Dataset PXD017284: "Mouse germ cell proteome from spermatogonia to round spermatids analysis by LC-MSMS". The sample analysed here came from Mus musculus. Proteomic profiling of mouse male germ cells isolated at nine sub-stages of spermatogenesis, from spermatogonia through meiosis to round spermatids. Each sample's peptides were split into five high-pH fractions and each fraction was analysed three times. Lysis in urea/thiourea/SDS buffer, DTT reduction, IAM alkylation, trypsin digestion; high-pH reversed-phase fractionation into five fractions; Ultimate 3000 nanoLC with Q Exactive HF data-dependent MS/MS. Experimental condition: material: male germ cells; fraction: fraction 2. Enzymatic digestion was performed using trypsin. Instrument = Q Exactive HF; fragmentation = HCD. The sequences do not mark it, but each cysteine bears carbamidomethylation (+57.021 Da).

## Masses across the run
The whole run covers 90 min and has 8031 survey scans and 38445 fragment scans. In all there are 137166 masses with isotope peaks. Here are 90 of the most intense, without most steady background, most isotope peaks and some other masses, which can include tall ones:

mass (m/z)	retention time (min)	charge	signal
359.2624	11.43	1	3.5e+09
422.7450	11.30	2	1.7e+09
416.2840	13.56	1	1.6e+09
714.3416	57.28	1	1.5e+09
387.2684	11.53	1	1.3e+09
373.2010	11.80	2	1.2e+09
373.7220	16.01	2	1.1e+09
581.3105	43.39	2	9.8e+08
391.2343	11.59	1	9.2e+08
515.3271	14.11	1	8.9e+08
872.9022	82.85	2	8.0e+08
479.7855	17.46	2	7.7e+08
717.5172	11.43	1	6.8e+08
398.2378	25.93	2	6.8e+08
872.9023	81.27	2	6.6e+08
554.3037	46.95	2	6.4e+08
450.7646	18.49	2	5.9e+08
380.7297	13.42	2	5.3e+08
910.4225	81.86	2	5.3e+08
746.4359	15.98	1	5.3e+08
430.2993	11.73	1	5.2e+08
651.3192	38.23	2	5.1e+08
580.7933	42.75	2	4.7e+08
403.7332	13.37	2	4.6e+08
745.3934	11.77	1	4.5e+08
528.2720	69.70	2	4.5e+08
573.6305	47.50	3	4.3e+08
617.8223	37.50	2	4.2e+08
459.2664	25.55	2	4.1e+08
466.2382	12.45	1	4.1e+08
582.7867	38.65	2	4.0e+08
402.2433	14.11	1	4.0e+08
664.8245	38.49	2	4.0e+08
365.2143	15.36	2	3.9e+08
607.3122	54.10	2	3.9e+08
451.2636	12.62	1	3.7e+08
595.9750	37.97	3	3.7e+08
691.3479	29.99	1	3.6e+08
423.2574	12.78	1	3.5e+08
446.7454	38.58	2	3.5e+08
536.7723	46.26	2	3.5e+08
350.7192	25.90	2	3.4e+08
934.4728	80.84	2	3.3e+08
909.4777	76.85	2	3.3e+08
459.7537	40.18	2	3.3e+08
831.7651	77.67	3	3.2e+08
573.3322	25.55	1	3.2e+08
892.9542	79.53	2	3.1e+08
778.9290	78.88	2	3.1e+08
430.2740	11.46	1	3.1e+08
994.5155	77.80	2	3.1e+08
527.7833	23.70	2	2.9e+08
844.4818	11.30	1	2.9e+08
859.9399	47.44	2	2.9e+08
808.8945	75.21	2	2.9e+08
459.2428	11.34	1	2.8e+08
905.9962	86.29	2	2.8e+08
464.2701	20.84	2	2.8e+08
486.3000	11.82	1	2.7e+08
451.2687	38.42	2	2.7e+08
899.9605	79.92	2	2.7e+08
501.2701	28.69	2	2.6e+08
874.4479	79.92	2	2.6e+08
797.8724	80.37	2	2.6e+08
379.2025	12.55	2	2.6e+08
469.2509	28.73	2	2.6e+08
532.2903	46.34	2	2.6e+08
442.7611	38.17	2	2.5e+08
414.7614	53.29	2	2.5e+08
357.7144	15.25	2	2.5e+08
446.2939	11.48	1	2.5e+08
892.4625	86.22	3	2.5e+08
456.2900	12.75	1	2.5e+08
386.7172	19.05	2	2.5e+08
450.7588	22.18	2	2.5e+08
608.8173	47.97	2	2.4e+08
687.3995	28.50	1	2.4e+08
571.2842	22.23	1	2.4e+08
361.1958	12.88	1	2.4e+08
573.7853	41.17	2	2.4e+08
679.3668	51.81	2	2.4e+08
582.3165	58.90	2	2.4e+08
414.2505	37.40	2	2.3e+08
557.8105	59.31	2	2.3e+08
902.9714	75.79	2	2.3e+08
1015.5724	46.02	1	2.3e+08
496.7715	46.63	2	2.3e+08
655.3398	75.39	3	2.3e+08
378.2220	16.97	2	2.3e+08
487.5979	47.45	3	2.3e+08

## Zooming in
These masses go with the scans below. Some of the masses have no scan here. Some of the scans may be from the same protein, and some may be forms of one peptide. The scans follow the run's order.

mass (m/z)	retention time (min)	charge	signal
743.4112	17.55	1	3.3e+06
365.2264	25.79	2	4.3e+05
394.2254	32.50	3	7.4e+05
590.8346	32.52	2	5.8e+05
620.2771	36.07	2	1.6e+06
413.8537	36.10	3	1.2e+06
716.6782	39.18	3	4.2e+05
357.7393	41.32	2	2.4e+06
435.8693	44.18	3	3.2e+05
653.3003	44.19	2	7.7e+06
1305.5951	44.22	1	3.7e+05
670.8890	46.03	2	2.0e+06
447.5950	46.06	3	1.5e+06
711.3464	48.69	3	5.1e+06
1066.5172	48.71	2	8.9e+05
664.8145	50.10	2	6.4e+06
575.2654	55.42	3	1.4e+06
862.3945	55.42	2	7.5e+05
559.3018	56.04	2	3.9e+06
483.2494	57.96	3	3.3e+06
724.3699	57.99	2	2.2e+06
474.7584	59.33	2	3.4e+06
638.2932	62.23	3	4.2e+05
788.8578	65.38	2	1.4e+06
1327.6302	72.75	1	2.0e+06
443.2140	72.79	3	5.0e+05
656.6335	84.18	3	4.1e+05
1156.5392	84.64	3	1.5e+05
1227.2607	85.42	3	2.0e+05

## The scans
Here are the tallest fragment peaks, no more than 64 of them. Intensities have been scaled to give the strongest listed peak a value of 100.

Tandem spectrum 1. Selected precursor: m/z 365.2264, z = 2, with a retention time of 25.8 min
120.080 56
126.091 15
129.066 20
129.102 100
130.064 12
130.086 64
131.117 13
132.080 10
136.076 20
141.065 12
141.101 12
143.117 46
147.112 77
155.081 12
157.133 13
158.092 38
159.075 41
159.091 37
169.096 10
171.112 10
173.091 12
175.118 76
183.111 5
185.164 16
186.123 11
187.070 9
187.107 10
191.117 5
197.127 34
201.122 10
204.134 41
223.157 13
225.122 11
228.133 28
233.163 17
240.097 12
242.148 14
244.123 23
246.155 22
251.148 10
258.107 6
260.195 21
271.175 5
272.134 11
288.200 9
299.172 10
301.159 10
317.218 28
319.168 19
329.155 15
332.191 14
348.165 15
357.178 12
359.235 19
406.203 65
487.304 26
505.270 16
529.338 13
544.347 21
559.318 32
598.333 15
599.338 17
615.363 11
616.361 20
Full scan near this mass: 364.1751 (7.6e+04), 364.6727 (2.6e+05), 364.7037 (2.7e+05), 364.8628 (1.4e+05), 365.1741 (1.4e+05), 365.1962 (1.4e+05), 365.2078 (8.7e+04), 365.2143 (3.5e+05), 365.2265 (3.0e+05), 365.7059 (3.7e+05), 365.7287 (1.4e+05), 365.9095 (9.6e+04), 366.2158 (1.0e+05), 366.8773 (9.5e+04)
What it could be: no peptide assigned

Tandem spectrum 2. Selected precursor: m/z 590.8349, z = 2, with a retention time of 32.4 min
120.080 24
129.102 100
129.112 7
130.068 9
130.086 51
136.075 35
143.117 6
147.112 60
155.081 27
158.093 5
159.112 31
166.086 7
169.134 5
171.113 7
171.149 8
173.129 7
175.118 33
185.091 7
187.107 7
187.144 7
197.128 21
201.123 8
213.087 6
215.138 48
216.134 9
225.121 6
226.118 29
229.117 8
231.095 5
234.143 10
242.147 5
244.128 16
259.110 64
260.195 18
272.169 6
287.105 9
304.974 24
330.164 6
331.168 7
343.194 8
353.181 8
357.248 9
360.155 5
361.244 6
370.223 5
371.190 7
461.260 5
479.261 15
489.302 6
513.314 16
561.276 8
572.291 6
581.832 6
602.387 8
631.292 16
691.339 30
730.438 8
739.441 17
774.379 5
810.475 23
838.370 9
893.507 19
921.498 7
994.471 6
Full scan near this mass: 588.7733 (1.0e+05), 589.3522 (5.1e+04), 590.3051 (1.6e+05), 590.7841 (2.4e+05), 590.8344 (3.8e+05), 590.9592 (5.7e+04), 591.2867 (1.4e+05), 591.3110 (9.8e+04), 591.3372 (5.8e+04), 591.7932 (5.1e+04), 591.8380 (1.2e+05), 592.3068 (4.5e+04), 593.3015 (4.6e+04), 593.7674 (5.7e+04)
What it could be:
  ELQAHIQTLK, 99%
Source protein: OTU domain-containing protein 6A (Otud6a, Q6IE21)
Peak labels: y1-H2O = 129.102, y1-NH3 = 130.086, y1 = 147.112, a2 = 215.138, b2-H2O = 225.121, y2 = 260.195, a3 = 343.194, b3-H2O = 353.181, y3 = 361.244, y6 2+ = 370.223, b3 = 371.190, y8-NH3 2+ = 461.260, y4 = 489.302, b5-H2O = 561.276, p-H2O 2+ = 581.832, y5 = 602.387, y6 = 739.441, y7 = 810.475, y8-NH3 = 921.498

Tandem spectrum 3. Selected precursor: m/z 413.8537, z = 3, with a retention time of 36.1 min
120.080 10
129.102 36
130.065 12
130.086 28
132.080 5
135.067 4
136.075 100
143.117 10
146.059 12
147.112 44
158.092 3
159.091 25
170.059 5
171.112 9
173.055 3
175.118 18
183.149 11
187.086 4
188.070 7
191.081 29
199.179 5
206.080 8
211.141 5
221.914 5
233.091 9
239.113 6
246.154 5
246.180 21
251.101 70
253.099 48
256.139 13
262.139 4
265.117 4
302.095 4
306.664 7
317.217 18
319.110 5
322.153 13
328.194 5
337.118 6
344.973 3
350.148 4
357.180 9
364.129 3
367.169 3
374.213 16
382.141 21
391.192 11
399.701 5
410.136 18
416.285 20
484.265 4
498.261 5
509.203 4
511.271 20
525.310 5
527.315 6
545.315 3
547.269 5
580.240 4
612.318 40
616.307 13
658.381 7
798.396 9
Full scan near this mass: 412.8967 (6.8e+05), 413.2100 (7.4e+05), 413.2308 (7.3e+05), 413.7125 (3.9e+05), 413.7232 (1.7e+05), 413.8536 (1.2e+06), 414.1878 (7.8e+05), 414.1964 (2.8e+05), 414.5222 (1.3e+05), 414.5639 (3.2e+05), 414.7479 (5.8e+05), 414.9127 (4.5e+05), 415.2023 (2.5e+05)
What it could be:
  DYYWTHQAR, 99%
Source protein: Histone-lysine N-methyltransferase NSD2 (Nsd2, Q8BVE8)
Peak labels: immonium Y = 136.075, y1-NH3 = 158.092, immonium W = 159.091, y1 = 175.118, y2 = 246.154, a2 = 251.101, y4 2+ = 256.139, y5 2+ = 306.664, int(THQ) = 367.169, y3 = 374.213, y6-NH3 2+ = 391.192, y6 2+ = 399.701, y4 = 511.271, y5 = 612.318, y6 = 798.396

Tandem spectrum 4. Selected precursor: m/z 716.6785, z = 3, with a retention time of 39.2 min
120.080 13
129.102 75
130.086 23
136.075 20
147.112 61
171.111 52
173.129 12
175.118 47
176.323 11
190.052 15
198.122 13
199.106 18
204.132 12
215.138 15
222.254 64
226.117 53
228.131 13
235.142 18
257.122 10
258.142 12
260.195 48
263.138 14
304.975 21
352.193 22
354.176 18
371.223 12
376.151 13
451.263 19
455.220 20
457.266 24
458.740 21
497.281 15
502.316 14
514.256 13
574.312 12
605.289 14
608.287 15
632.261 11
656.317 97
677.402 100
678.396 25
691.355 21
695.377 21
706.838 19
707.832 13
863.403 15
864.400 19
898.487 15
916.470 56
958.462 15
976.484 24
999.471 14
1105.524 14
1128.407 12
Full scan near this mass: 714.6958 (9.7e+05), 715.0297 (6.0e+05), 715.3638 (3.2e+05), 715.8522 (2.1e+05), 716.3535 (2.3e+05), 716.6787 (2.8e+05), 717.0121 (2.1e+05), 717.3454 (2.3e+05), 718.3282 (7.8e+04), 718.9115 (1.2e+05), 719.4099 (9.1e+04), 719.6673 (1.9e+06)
What it could be:
  LTHVMLM[Oxidation]DSSTPQSEGGTIK, 80%
  LTHVM[Oxidation]LMDSSTPQSEGGTIK, 10%
The fragments leave the site open.
Source protein: Lysine-specific demethylase 3B (Kdm3b, Q6ZPY7)
Peak labels (top candidate): y1-H2O = 129.102, y1-NH3 = 130.086, y1 = 147.112, b2 = 215.138, y2 = 260.195, b3 = 352.193, int(LM[Oxidation]D) = 376.151, b4 = 451.263, y5-H2O = 457.266, y9 2+ = 458.740, y7 = 691.355, b6 = 695.377, y9 = 916.470

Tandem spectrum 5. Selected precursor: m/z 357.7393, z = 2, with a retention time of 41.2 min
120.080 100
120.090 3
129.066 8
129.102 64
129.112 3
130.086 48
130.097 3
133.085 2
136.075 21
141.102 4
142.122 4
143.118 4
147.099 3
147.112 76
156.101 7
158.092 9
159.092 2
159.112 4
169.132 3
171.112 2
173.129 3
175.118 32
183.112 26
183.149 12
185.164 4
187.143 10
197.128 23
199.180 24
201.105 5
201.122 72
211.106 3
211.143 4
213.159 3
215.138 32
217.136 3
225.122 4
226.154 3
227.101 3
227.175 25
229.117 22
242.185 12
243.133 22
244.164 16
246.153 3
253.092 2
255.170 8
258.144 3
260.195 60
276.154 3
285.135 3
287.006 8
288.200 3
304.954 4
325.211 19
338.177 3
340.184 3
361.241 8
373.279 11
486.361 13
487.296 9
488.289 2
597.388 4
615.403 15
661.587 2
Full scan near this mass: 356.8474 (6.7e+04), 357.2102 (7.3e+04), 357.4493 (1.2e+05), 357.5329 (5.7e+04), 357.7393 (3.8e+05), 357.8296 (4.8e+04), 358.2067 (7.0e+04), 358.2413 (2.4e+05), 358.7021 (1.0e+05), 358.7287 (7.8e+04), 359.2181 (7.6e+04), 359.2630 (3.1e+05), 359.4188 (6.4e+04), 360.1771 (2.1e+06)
What it could be: unidentified

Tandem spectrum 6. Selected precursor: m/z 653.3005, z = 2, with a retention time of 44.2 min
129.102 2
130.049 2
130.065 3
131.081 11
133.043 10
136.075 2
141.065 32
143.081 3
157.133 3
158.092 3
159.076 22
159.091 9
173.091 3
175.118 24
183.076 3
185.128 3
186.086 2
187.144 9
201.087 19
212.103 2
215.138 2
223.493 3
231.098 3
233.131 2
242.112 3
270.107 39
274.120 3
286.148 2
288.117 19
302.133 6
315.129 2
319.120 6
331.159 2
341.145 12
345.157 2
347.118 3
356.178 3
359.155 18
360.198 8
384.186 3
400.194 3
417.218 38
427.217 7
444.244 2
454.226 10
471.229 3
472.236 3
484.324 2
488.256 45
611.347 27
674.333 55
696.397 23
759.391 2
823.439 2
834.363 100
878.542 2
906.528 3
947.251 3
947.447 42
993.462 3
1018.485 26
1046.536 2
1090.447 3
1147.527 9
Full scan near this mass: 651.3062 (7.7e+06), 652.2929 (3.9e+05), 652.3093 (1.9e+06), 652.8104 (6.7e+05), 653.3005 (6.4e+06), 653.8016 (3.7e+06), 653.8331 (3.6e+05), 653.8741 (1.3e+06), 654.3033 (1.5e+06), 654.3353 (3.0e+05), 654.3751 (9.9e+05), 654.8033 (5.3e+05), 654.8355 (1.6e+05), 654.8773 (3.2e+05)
What it could be:
  GTEALCWAGGQR, 99%
Source protein: U3 small nucleolar RNA-associated protein 4 homolog (Utp4, Q8R2N2)
Peak labels: a2 = 131.081, immonium C(cam) = 133.043, b2-H2O = 141.065, int(AL-CO) = 157.133, y1-NH3 = 158.092, b2 = 159.076, immonium W = 159.091, int(EA-CO) = 173.091, y1 = 175.118, int(EA-H2O) = 183.076, int(AL) = 185.128, int(GQ) = 186.086, int(EA) = 201.087, int(TE) = 231.098, b3-H2O = 270.107, int(LC) = 274.120, y2-NH3 = 286.148, b3 = 288.117, int(TEA) = 302.133, int(CW-CO) = 319.120, a4 = 331.159, b4-H2O = 341.145, int(ALC) = 345.157, int(CW) = 347.118, b4 = 359.155, y3 = 360.198, y4-NH3 = 400.194, y4 = 417.218, a5 = 444.244, b5-H2O = 454.226, y5-NH3 = 471.229, b5 = 472.236, y5 = 488.256, y6 = 674.333, y7 = 834.363, y8 = 947.447, y9 = 1018.485, y10 = 1147.527

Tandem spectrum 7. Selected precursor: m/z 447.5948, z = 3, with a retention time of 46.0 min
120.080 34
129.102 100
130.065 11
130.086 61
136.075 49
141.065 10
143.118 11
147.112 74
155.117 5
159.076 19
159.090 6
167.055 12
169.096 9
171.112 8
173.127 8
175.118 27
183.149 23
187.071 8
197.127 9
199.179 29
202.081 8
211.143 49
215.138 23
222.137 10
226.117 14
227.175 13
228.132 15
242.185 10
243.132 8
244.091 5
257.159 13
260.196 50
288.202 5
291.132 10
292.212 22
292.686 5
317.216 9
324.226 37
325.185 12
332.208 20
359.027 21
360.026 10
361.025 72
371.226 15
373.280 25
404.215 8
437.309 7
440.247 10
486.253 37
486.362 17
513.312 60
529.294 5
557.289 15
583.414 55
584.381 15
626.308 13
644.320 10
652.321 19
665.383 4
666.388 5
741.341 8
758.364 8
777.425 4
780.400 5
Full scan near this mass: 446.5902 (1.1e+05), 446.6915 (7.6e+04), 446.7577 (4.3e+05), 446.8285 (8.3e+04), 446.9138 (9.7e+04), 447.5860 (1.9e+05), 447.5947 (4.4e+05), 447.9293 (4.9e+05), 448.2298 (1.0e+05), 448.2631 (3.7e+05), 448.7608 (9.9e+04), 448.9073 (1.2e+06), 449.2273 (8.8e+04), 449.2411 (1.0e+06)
What it could be:
  KIEDASNPLLLK, 99%
Source protein: MAP kinase-activated protein kinase 2 (Mapkapk2, P49138)
Peak labels: y1-H2O = 129.102, y1-NH3 = 130.086, y1 = 147.112, b2 = 242.185, y2 = 260.196, y5 2+ = 292.212, int(PLL) = 324.226, int(NPL) = 325.185, b3 = 371.226, y3 = 373.280, int(PLLL) = 437.309, b4 = 486.253, y4 = 486.362, a5 = 529.294, b5 = 557.289, y5 = 583.414, b6-H2O = 626.308, b6 = 644.320, b7-NH3 = 741.341, b7 = 758.364

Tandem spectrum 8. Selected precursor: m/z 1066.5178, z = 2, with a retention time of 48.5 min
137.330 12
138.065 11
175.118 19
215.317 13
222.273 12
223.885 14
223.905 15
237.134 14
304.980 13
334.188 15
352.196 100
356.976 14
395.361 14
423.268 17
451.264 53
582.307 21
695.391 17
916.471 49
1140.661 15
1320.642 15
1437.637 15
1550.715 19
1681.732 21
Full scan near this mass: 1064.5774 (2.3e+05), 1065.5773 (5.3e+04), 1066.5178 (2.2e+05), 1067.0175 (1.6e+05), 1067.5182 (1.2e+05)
What it could be:
  LTHVMLMDSSTPQSEGGTIK, 90%
Source protein: Lysine-specific demethylase 3B (Kdm3b, Q6ZPY7)
Peak labels: int(HV) = 237.134, b3-H2O = 334.188, b3 = 352.196, a4 = 423.268, b4 = 451.264, b5 = 582.307, b6 = 695.391, y9 = 916.471, y14 = 1437.637, y15 = 1550.715

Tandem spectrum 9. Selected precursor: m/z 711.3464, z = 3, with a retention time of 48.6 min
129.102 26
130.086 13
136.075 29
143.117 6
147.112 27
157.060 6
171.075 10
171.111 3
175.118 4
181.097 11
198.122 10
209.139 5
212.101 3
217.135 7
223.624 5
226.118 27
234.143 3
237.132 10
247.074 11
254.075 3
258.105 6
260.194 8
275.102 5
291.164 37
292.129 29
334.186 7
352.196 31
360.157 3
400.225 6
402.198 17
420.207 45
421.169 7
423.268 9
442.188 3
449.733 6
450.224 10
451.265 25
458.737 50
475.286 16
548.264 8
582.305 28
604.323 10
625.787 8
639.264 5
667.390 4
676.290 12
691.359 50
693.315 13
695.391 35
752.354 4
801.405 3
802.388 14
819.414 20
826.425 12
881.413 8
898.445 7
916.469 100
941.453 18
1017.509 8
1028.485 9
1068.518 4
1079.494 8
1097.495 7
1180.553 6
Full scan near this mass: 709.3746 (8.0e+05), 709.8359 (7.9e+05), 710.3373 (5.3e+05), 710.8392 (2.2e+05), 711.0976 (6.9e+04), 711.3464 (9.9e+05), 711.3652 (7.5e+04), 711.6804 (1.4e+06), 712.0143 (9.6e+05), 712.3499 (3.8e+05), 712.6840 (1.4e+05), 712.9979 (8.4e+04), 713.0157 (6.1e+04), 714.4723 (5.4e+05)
The same neutral mass as scan 8, at another charge and at about the same time. The peaks in common include scan 8's b3, b4, b5, b6 and y9.
What it could be:
  LTHVMLMDSSTPQSEGGTIK, 99%
Source protein: Lysine-specific demethylase 3B (Kdm3b, Q6ZPY7)
Peak labels: y1-H2O = 129.102, y1-NH3 = 130.086, y1 = 147.112, int(PQ-CO) = 198.122, int(HV-CO) = 209.139, int(PQ) = 226.118, int(HV) = 237.132, int(MD) = 247.074, y2 = 260.194, b3-H2O = 334.186, b3 = 352.196, int(LMD) = 360.157, a4 = 423.268, int(PQSE) = 442.188, y9-H2O 2+ = 449.733, y9-NH3 2+ = 450.224, b4 = 451.265, y9 2+ = 458.737, y5 = 475.286, b5 = 582.305, y6 = 604.323, a6 = 667.390, y7 = 691.359, b6 = 695.391, y8-H2O = 801.405, y8-NH3 = 802.388, y8 = 819.414, b7 = 826.425, y9 = 916.469, b8 = 941.453, y10 = 1017.509, b9 = 1028.485, b10-H2O = 1097.495

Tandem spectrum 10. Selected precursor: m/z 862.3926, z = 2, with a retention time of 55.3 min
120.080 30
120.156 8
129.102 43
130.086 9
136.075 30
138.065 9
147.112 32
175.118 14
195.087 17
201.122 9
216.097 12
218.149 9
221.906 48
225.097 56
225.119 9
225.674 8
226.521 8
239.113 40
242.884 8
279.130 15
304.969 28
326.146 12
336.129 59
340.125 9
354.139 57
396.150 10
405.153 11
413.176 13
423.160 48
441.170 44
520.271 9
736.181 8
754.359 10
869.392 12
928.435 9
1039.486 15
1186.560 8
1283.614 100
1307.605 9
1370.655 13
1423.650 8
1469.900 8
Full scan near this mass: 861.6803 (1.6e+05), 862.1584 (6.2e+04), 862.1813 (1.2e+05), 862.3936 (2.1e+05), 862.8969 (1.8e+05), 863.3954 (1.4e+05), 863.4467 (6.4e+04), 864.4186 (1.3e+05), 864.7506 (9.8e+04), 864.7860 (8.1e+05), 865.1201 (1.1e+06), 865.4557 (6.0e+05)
What it could be:
  ESHSPFGLDSFNSTAK, 99%
Source protein: Lysine-specific demethylase 3B (Kdm3b, Q6ZPY7)
Peak labels: immonium F = 120.080, y1-H2O = 129.102, y1-NH3 = 130.086, y1 = 147.112, y2-NH3 = 201.122, y2 = 218.149, int(SH) = 225.097, a3 = 326.146, b3-H2O = 336.129, b3 = 354.139, a4 = 413.176, b4-H2O = 423.160, b4 = 441.170, y5 = 520.271, y7 = 754.359, y8 = 869.392, y10 = 1039.486, y11 = 1186.560, y12 = 1283.614, y13 = 1370.655

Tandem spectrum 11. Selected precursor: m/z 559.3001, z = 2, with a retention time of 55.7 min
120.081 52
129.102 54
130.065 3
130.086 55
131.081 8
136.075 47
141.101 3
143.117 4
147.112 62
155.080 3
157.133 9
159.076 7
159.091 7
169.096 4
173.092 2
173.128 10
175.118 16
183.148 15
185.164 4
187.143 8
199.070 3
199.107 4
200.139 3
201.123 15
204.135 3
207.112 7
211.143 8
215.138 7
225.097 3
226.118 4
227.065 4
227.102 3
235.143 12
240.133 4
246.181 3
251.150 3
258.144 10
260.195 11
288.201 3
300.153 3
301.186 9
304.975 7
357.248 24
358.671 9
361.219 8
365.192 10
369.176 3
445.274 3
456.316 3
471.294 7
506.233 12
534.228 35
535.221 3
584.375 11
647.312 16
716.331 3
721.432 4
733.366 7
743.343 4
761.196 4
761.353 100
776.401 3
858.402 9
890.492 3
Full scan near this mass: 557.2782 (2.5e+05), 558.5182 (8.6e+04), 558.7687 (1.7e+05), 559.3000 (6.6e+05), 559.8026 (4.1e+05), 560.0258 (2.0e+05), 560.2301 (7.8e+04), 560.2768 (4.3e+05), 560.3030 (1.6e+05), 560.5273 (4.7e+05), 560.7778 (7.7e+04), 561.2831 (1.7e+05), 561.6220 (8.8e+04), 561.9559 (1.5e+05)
What it could be:
  [Gln->pyro-Glu]-QDGLHLNPLK, 99%
Source protein: Protein CMSS1 (Cmss1, Q9CZT6)
Peak labels: y1-H2O = 129.102, y1-NH3 = 130.086, y1 = 147.112, int(PL-CO) = 183.148, a2 = 199.070, int(PL) = 211.143, b2 = 227.065, int(LH) = 251.150, y2 = 260.195, y3 = 357.248, y6 2+ = 361.219, int(HLN) = 365.192, y4 = 471.294, a5 = 506.233, b5 = 534.228, y5 = 584.375, b6 = 647.312, y6 = 721.432, b7-H2O = 743.343, b7 = 761.353, b8 = 858.402

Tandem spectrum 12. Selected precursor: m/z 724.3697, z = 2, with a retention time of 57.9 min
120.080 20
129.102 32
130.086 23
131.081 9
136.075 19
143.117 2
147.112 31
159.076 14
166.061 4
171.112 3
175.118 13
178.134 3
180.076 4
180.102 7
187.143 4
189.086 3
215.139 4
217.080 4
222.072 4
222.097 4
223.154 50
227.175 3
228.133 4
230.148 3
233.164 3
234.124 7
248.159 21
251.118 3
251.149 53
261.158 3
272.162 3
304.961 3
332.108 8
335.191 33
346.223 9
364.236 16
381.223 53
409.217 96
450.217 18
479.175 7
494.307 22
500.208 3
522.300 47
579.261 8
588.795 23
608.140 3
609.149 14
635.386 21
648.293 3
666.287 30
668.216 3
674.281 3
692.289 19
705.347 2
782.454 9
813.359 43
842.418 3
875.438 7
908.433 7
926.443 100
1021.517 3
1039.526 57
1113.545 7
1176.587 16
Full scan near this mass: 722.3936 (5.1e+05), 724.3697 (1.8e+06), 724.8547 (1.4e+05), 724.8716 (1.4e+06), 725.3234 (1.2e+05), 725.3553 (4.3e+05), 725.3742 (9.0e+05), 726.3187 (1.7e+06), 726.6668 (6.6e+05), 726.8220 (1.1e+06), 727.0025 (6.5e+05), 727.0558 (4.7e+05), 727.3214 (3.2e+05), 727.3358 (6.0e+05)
What it could be:
  SALHILFSEDSTK, 99%
Source protein: U3 small nucleolar RNA-associated protein 4 homolog (Utp4, Q8R2N2)
Peak labels: immonium F = 120.080, y1-H2O = 129.102, y1-NH3 = 130.086, a2 = 131.081, y1 = 147.112, b2 = 159.076, int(ST) = 189.086, int(SE) = 217.080, int(LH-CO) = 223.154, int(IL) = 227.175, y2-H2O = 230.148, int(LF-CO) = 233.164, y2 = 248.159, int(LH) = 251.149, int(LF) = 261.158, b3 = 272.162, int(SED) = 332.108, y3 = 335.191, a4 = 381.223, b4 = 409.217, y4 = 450.217, int(FSED) = 479.175, a5 = 494.307, b5 = 522.300, y5 = 579.261, y10 2+ = 588.795, b6 = 635.386, y6 = 666.287, b7 = 782.454, y7 = 813.359, y8-H2O = 908.433, y8 = 926.443, y9-H2O = 1021.517, y9 = 1039.526, b10 = 1113.545, y10 = 1176.587

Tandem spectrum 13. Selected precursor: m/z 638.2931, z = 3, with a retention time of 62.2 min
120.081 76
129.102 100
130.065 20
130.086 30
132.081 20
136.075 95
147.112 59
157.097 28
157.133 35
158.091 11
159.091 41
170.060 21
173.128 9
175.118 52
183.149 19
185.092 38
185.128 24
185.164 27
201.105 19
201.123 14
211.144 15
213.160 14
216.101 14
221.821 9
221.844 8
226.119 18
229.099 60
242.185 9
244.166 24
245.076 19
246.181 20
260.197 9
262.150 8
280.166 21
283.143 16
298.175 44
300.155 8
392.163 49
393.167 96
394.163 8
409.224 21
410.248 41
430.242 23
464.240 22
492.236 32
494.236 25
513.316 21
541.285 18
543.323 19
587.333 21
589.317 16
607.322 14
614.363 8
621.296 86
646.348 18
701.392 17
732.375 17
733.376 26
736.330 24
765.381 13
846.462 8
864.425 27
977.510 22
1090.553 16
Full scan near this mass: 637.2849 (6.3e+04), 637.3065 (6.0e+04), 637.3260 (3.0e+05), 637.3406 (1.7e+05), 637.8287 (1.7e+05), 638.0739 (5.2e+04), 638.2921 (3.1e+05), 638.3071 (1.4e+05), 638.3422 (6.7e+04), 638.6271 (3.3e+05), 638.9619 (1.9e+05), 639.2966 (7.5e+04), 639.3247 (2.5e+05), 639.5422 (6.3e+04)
What it could be:
  WEDVKEEMTSALATM[Oxidation]R, 90%
Source protein: MAP kinase-activated protein kinase 2 (Mapkapk2, P49138)
Peak labels: y1-NH3 = 158.091, immonium W = 159.091, y1 = 175.118, y4-CH4SO = 430.242, y4 = 494.236, y5-CH4SO = 543.323, y5-H2O = 589.317, y5 = 607.322, y6-CH4SO = 614.363, y7-CH4SO = 701.392, y7 = 765.381

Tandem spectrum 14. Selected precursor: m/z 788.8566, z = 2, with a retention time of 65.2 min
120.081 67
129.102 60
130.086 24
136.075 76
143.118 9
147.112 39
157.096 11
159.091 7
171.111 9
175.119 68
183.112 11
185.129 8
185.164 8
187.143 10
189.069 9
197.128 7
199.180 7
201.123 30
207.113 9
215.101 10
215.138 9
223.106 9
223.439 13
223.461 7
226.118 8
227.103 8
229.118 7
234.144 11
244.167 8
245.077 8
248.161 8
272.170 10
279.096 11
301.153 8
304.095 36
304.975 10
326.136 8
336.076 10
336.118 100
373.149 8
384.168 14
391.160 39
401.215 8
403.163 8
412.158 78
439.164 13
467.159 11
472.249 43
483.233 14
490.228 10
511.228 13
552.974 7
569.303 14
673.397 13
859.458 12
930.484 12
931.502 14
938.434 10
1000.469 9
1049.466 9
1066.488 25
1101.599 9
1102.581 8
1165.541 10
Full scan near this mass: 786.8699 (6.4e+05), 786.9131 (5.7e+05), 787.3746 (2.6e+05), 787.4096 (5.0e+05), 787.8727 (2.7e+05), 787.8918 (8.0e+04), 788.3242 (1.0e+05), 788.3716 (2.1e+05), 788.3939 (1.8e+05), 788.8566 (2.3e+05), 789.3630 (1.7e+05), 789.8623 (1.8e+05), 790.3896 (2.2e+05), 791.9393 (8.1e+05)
What it could be:
  [Gln->pyro-Glu]-QYHVQFFGDAPER, 99%
Source protein: Histone-lysine N-methyltransferase NSD2 (Nsd2, Q8BVE8)
Peak labels: immonium F = 120.081, immonium Y = 136.075, y1 = 175.119, a3 = 384.168, int(FGDA) = 391.160, y3 = 401.215, b3 = 412.158, y4 = 472.249, a4 = 483.233, b4 = 511.228, y8 = 938.434, y9-NH3 = 1049.466, y9 = 1066.488, y10 = 1165.541

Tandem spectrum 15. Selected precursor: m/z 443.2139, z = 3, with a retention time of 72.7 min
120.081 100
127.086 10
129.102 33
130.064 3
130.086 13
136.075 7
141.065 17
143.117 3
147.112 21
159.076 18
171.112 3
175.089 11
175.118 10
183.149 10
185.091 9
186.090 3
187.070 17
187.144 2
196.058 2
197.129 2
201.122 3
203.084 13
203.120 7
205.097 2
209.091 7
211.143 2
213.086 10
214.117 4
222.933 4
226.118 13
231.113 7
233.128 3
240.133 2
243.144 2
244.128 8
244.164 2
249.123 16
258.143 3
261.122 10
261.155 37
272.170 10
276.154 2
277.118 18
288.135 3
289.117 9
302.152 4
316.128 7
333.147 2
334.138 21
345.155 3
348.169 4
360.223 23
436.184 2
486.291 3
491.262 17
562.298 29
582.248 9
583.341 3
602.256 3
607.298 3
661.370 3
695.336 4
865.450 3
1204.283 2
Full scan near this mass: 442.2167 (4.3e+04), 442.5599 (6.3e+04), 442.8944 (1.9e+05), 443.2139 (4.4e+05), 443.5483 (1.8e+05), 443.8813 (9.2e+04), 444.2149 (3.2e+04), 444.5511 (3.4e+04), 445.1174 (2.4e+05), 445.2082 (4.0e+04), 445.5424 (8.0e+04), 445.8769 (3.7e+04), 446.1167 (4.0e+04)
What it could be:
  GEFEGFVAMVNK, 99%
Source protein: Dipeptidyl peptidase 3 (Dpp3, Q99KK7)
Peak labels: immonium F = 120.081, y1-H2O = 129.102, y1-NH3 = 130.086, int(VA-CO) = 143.117, y1 = 147.112, a2 = 159.076, int(VA) = 171.112, int(AM-CO) = 175.089, b2 = 187.070, int(AM) = 203.084, int(MV-CO) = 203.120, int(GF) = 205.097, int(VN) = 214.117, int(MV) = 231.113, y2-H2O = 243.144, y2-NH3 = 244.128, int(EF-CO) = 249.123, y2 = 261.155, int(EF) = 277.118, int(VAM) = 302.152, b3-H2O = 316.128, b3 = 334.138, int(MVN) = 345.155, y3 = 360.223, y4 = 491.262, y5 = 562.298, y6 = 661.370, y8 = 865.450

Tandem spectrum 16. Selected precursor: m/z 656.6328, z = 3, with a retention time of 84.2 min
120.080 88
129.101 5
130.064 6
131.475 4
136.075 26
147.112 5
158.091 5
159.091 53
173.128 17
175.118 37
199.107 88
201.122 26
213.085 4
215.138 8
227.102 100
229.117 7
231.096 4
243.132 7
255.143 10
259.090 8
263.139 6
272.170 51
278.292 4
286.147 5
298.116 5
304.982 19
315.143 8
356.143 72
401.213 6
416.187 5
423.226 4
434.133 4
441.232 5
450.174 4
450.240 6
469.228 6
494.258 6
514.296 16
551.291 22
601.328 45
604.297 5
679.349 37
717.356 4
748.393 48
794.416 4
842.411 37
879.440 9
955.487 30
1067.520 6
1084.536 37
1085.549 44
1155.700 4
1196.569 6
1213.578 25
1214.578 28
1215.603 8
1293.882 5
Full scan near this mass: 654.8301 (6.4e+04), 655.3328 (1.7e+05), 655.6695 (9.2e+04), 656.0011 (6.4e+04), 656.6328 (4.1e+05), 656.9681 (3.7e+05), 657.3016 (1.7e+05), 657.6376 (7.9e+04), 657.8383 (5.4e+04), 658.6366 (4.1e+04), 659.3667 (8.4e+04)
What it could be:
  DLWQTCGDLMFSLEPR, 99%
Source protein: Dipeptidyl peptidase 3 (Dpp3, Q99KK7)
Peak labels: immonium F = 120.080, y1-NH3 = 158.091, immonium W = 159.091, y1 = 175.118, a2 = 201.122, b2 = 229.117, y2-NH3 = 255.143, y2 = 272.170, y3 = 401.213, int(TCGD) = 434.133, y4 = 514.296, y5 = 601.328, y6 = 748.393, y7 = 879.440

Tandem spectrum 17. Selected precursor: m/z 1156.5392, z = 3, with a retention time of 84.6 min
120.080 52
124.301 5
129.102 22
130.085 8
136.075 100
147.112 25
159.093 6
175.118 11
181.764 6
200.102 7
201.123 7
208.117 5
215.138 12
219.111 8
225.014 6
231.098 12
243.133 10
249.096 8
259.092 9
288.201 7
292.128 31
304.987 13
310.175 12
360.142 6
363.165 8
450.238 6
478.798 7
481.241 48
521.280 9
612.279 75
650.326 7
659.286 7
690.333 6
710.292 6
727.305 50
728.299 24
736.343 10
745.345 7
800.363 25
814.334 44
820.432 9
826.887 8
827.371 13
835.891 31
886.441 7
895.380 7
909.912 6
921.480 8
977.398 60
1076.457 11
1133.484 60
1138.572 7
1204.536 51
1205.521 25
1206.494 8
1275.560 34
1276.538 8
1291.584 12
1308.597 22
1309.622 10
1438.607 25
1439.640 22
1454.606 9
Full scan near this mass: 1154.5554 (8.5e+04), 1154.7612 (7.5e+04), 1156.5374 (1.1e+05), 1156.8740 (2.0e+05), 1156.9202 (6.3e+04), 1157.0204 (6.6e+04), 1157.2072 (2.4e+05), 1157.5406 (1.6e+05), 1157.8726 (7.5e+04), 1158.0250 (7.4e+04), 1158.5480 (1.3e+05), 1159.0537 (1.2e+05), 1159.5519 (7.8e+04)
What it could be:
  QHALAEGLTEEEYQAFLVYAAGVYSN[Deamidated]MGNYK, 99%
Source protein: Dipeptidyl peptidase 3 (Dpp3, Q99KK7)
Peak labels: immonium F = 120.080, y1-H2O = 129.102, y1-NH3 = 130.085, immonium Y = 136.075, y1 = 147.112, int(QA) = 200.102, int(LT) = 215.138, int(AF) = 219.111, int(TE) = 231.098, b2-NH3 = 249.096, int(EE) = 259.092, int(YQ) = 292.128, y2 = 310.175, int(YQA) = 363.165, b4 = 450.238, y4 = 481.241, b5 = 521.280, y5 = 612.279, b6 = 650.326, y6-NH3 = 710.292, y6 = 727.305, b13 2+ = 736.343, b14 2+ = 800.363, y7 = 814.334, b8 = 820.432, b15-H2O 2+ = 826.887, b15-NH3 2+ = 827.371, b15 2+ = 835.891, b9 = 921.480, y8 = 977.398, y9 = 1076.457, y10 = 1133.484, y11 = 1204.536, y12 = 1275.560, b12-NH3 = 1291.584, b12 = 1308.597, y13 = 1438.607

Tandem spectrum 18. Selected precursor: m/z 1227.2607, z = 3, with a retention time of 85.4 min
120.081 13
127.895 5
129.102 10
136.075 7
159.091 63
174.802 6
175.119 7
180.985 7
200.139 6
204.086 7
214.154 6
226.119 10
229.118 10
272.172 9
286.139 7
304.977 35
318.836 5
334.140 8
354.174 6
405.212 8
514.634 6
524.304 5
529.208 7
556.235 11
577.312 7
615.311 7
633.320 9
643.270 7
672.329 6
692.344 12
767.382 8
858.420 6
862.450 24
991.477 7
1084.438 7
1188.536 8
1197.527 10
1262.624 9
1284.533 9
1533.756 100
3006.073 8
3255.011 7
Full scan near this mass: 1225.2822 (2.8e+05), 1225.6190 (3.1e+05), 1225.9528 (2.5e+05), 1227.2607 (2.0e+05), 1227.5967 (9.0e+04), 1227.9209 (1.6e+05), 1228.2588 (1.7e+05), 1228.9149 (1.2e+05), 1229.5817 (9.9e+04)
What it could be:
  VEGFLSPQQSDPDAM[Oxidation]NLWIPSSSLAEGIDLETSK at M+2, 80%
  VEGFLSPQQSDPDAM[Oxidation]N[Deamidated]LWIPSSSLAEGIDLETSK at M+1, 5%
The extra dalton could be deamidation or an isotope peak.
Source protein: Lysine-specific demethylase 3B (Kdm3b, Q6ZPY7)
Peak labels (top candidate): immonium F = 120.081, y1-H2O = 129.102, immonium W = 159.091, int(PQ) = 226.119, b2 = 229.118, b3 = 286.139, int(EGF) = 334.140, int(PQQ) = 354.174, int(GFLS) = 405.212, int(PQQSD) = 556.235, y5 = 577.312, b6-H2O = 615.311, b6 = 633.320, y6 = 692.344, y15 2+ = 767.382, b8 = 858.420, y8 = 862.450, y9 = 991.477, b11 = 1188.536, y12 = 1262.624, y15 = 1533.756

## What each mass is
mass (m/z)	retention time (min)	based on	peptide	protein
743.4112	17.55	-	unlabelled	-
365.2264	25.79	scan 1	unlabelled	-
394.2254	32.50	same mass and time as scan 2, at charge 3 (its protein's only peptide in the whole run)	ELQAHIQTLK	Otud6a (rests on one peptide)
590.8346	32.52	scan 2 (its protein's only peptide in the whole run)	ELQAHIQTLK	Otud6a (rests on one peptide)
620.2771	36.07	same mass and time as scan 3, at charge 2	DYYWTHQAR	Nsd2
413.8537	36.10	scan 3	DYYWTHQAR	Nsd2
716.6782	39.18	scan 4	LTHVMLM[Oxidation]DSSTPQSEGGTIK (site uncertain)	Kdm3b
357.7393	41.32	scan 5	unlabelled	-
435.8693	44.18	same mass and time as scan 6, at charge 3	GTEALCWAGGQR	Utp4
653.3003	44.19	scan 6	GTEALCWAGGQR	Utp4
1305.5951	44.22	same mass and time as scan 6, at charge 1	GTEALCWAGGQR	Utp4
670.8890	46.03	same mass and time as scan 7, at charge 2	KIEDASNPLLLK	Mapkapk2
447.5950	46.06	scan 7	KIEDASNPLLLK	Mapkapk2
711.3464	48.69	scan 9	LTHVMLMDSSTPQSEGGTIK	Kdm3b
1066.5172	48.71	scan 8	LTHVMLMDSSTPQSEGGTIK	Kdm3b
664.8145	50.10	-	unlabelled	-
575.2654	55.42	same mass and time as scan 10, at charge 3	ESHSPFGLDSFNSTAK	Kdm3b
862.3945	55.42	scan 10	ESHSPFGLDSFNSTAK	Kdm3b
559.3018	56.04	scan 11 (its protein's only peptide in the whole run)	[Gln->pyro-Glu]-QDGLHLNPLK	Cmss1 (rests on one peptide)
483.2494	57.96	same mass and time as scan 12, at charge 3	SALHILFSEDSTK	Utp4
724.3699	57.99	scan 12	SALHILFSEDSTK	Utp4
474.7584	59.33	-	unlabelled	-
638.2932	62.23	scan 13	WEDVKEEMTSALATM[Oxidation]R	Mapkapk2
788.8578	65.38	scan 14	[Gln->pyro-Glu]-QYHVQFFGDAPER	Nsd2
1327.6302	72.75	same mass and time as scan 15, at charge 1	GEFEGFVAMVNK	Dpp3
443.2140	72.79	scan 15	GEFEGFVAMVNK	Dpp3
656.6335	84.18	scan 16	DLWQTCGDLMFSLEPR	Dpp3
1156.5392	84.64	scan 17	QHALAEGLTEEEYQAFLVYAAGVYSN[Deamidated]MGNYK	Dpp3
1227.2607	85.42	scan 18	VEGFLSPQQSDPDAM[Oxidation]NLWIPSSSLAEGIDLETSK at M+2 (uncertain)	Kdm3b

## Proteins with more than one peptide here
- Scans 3 and 14: 2 peptides of Histone-lysine N-methyltransferase NSD2 (Nsd2, Q8BVE8). These scans cover residues 261-273 and 927-935 of its 1365 residues.
- Scans 4, 8, 9, 10 and 18: 3 peptides of Lysine-specific demethylase 3B (Kdm3b, Q6ZPY7). These scans cover residues 247-266, 956-989 and 1251-1266 of its 1762 residues.
- Scans 6 and 12: 2 peptides of U3 small nucleolar RNA-associated protein 4 homolog (Utp4, Q8R2N2). These scans cover residues 62-73 and 439-451 of its 686 residues.
- Scans 7 and 13: 2 peptides of MAP kinase-activated protein kinase 2 (Mapkapk2, P49138). These scans cover residues 335-350 and 360-371 of its 386 residues.
- Scans 15, 16 and 17: 3 peptides of Dipeptidyl peptidase 3 (Dpp3, Q99KK7). These scans cover residues 77-107, 142-157 and 326-337 of its 738 residues.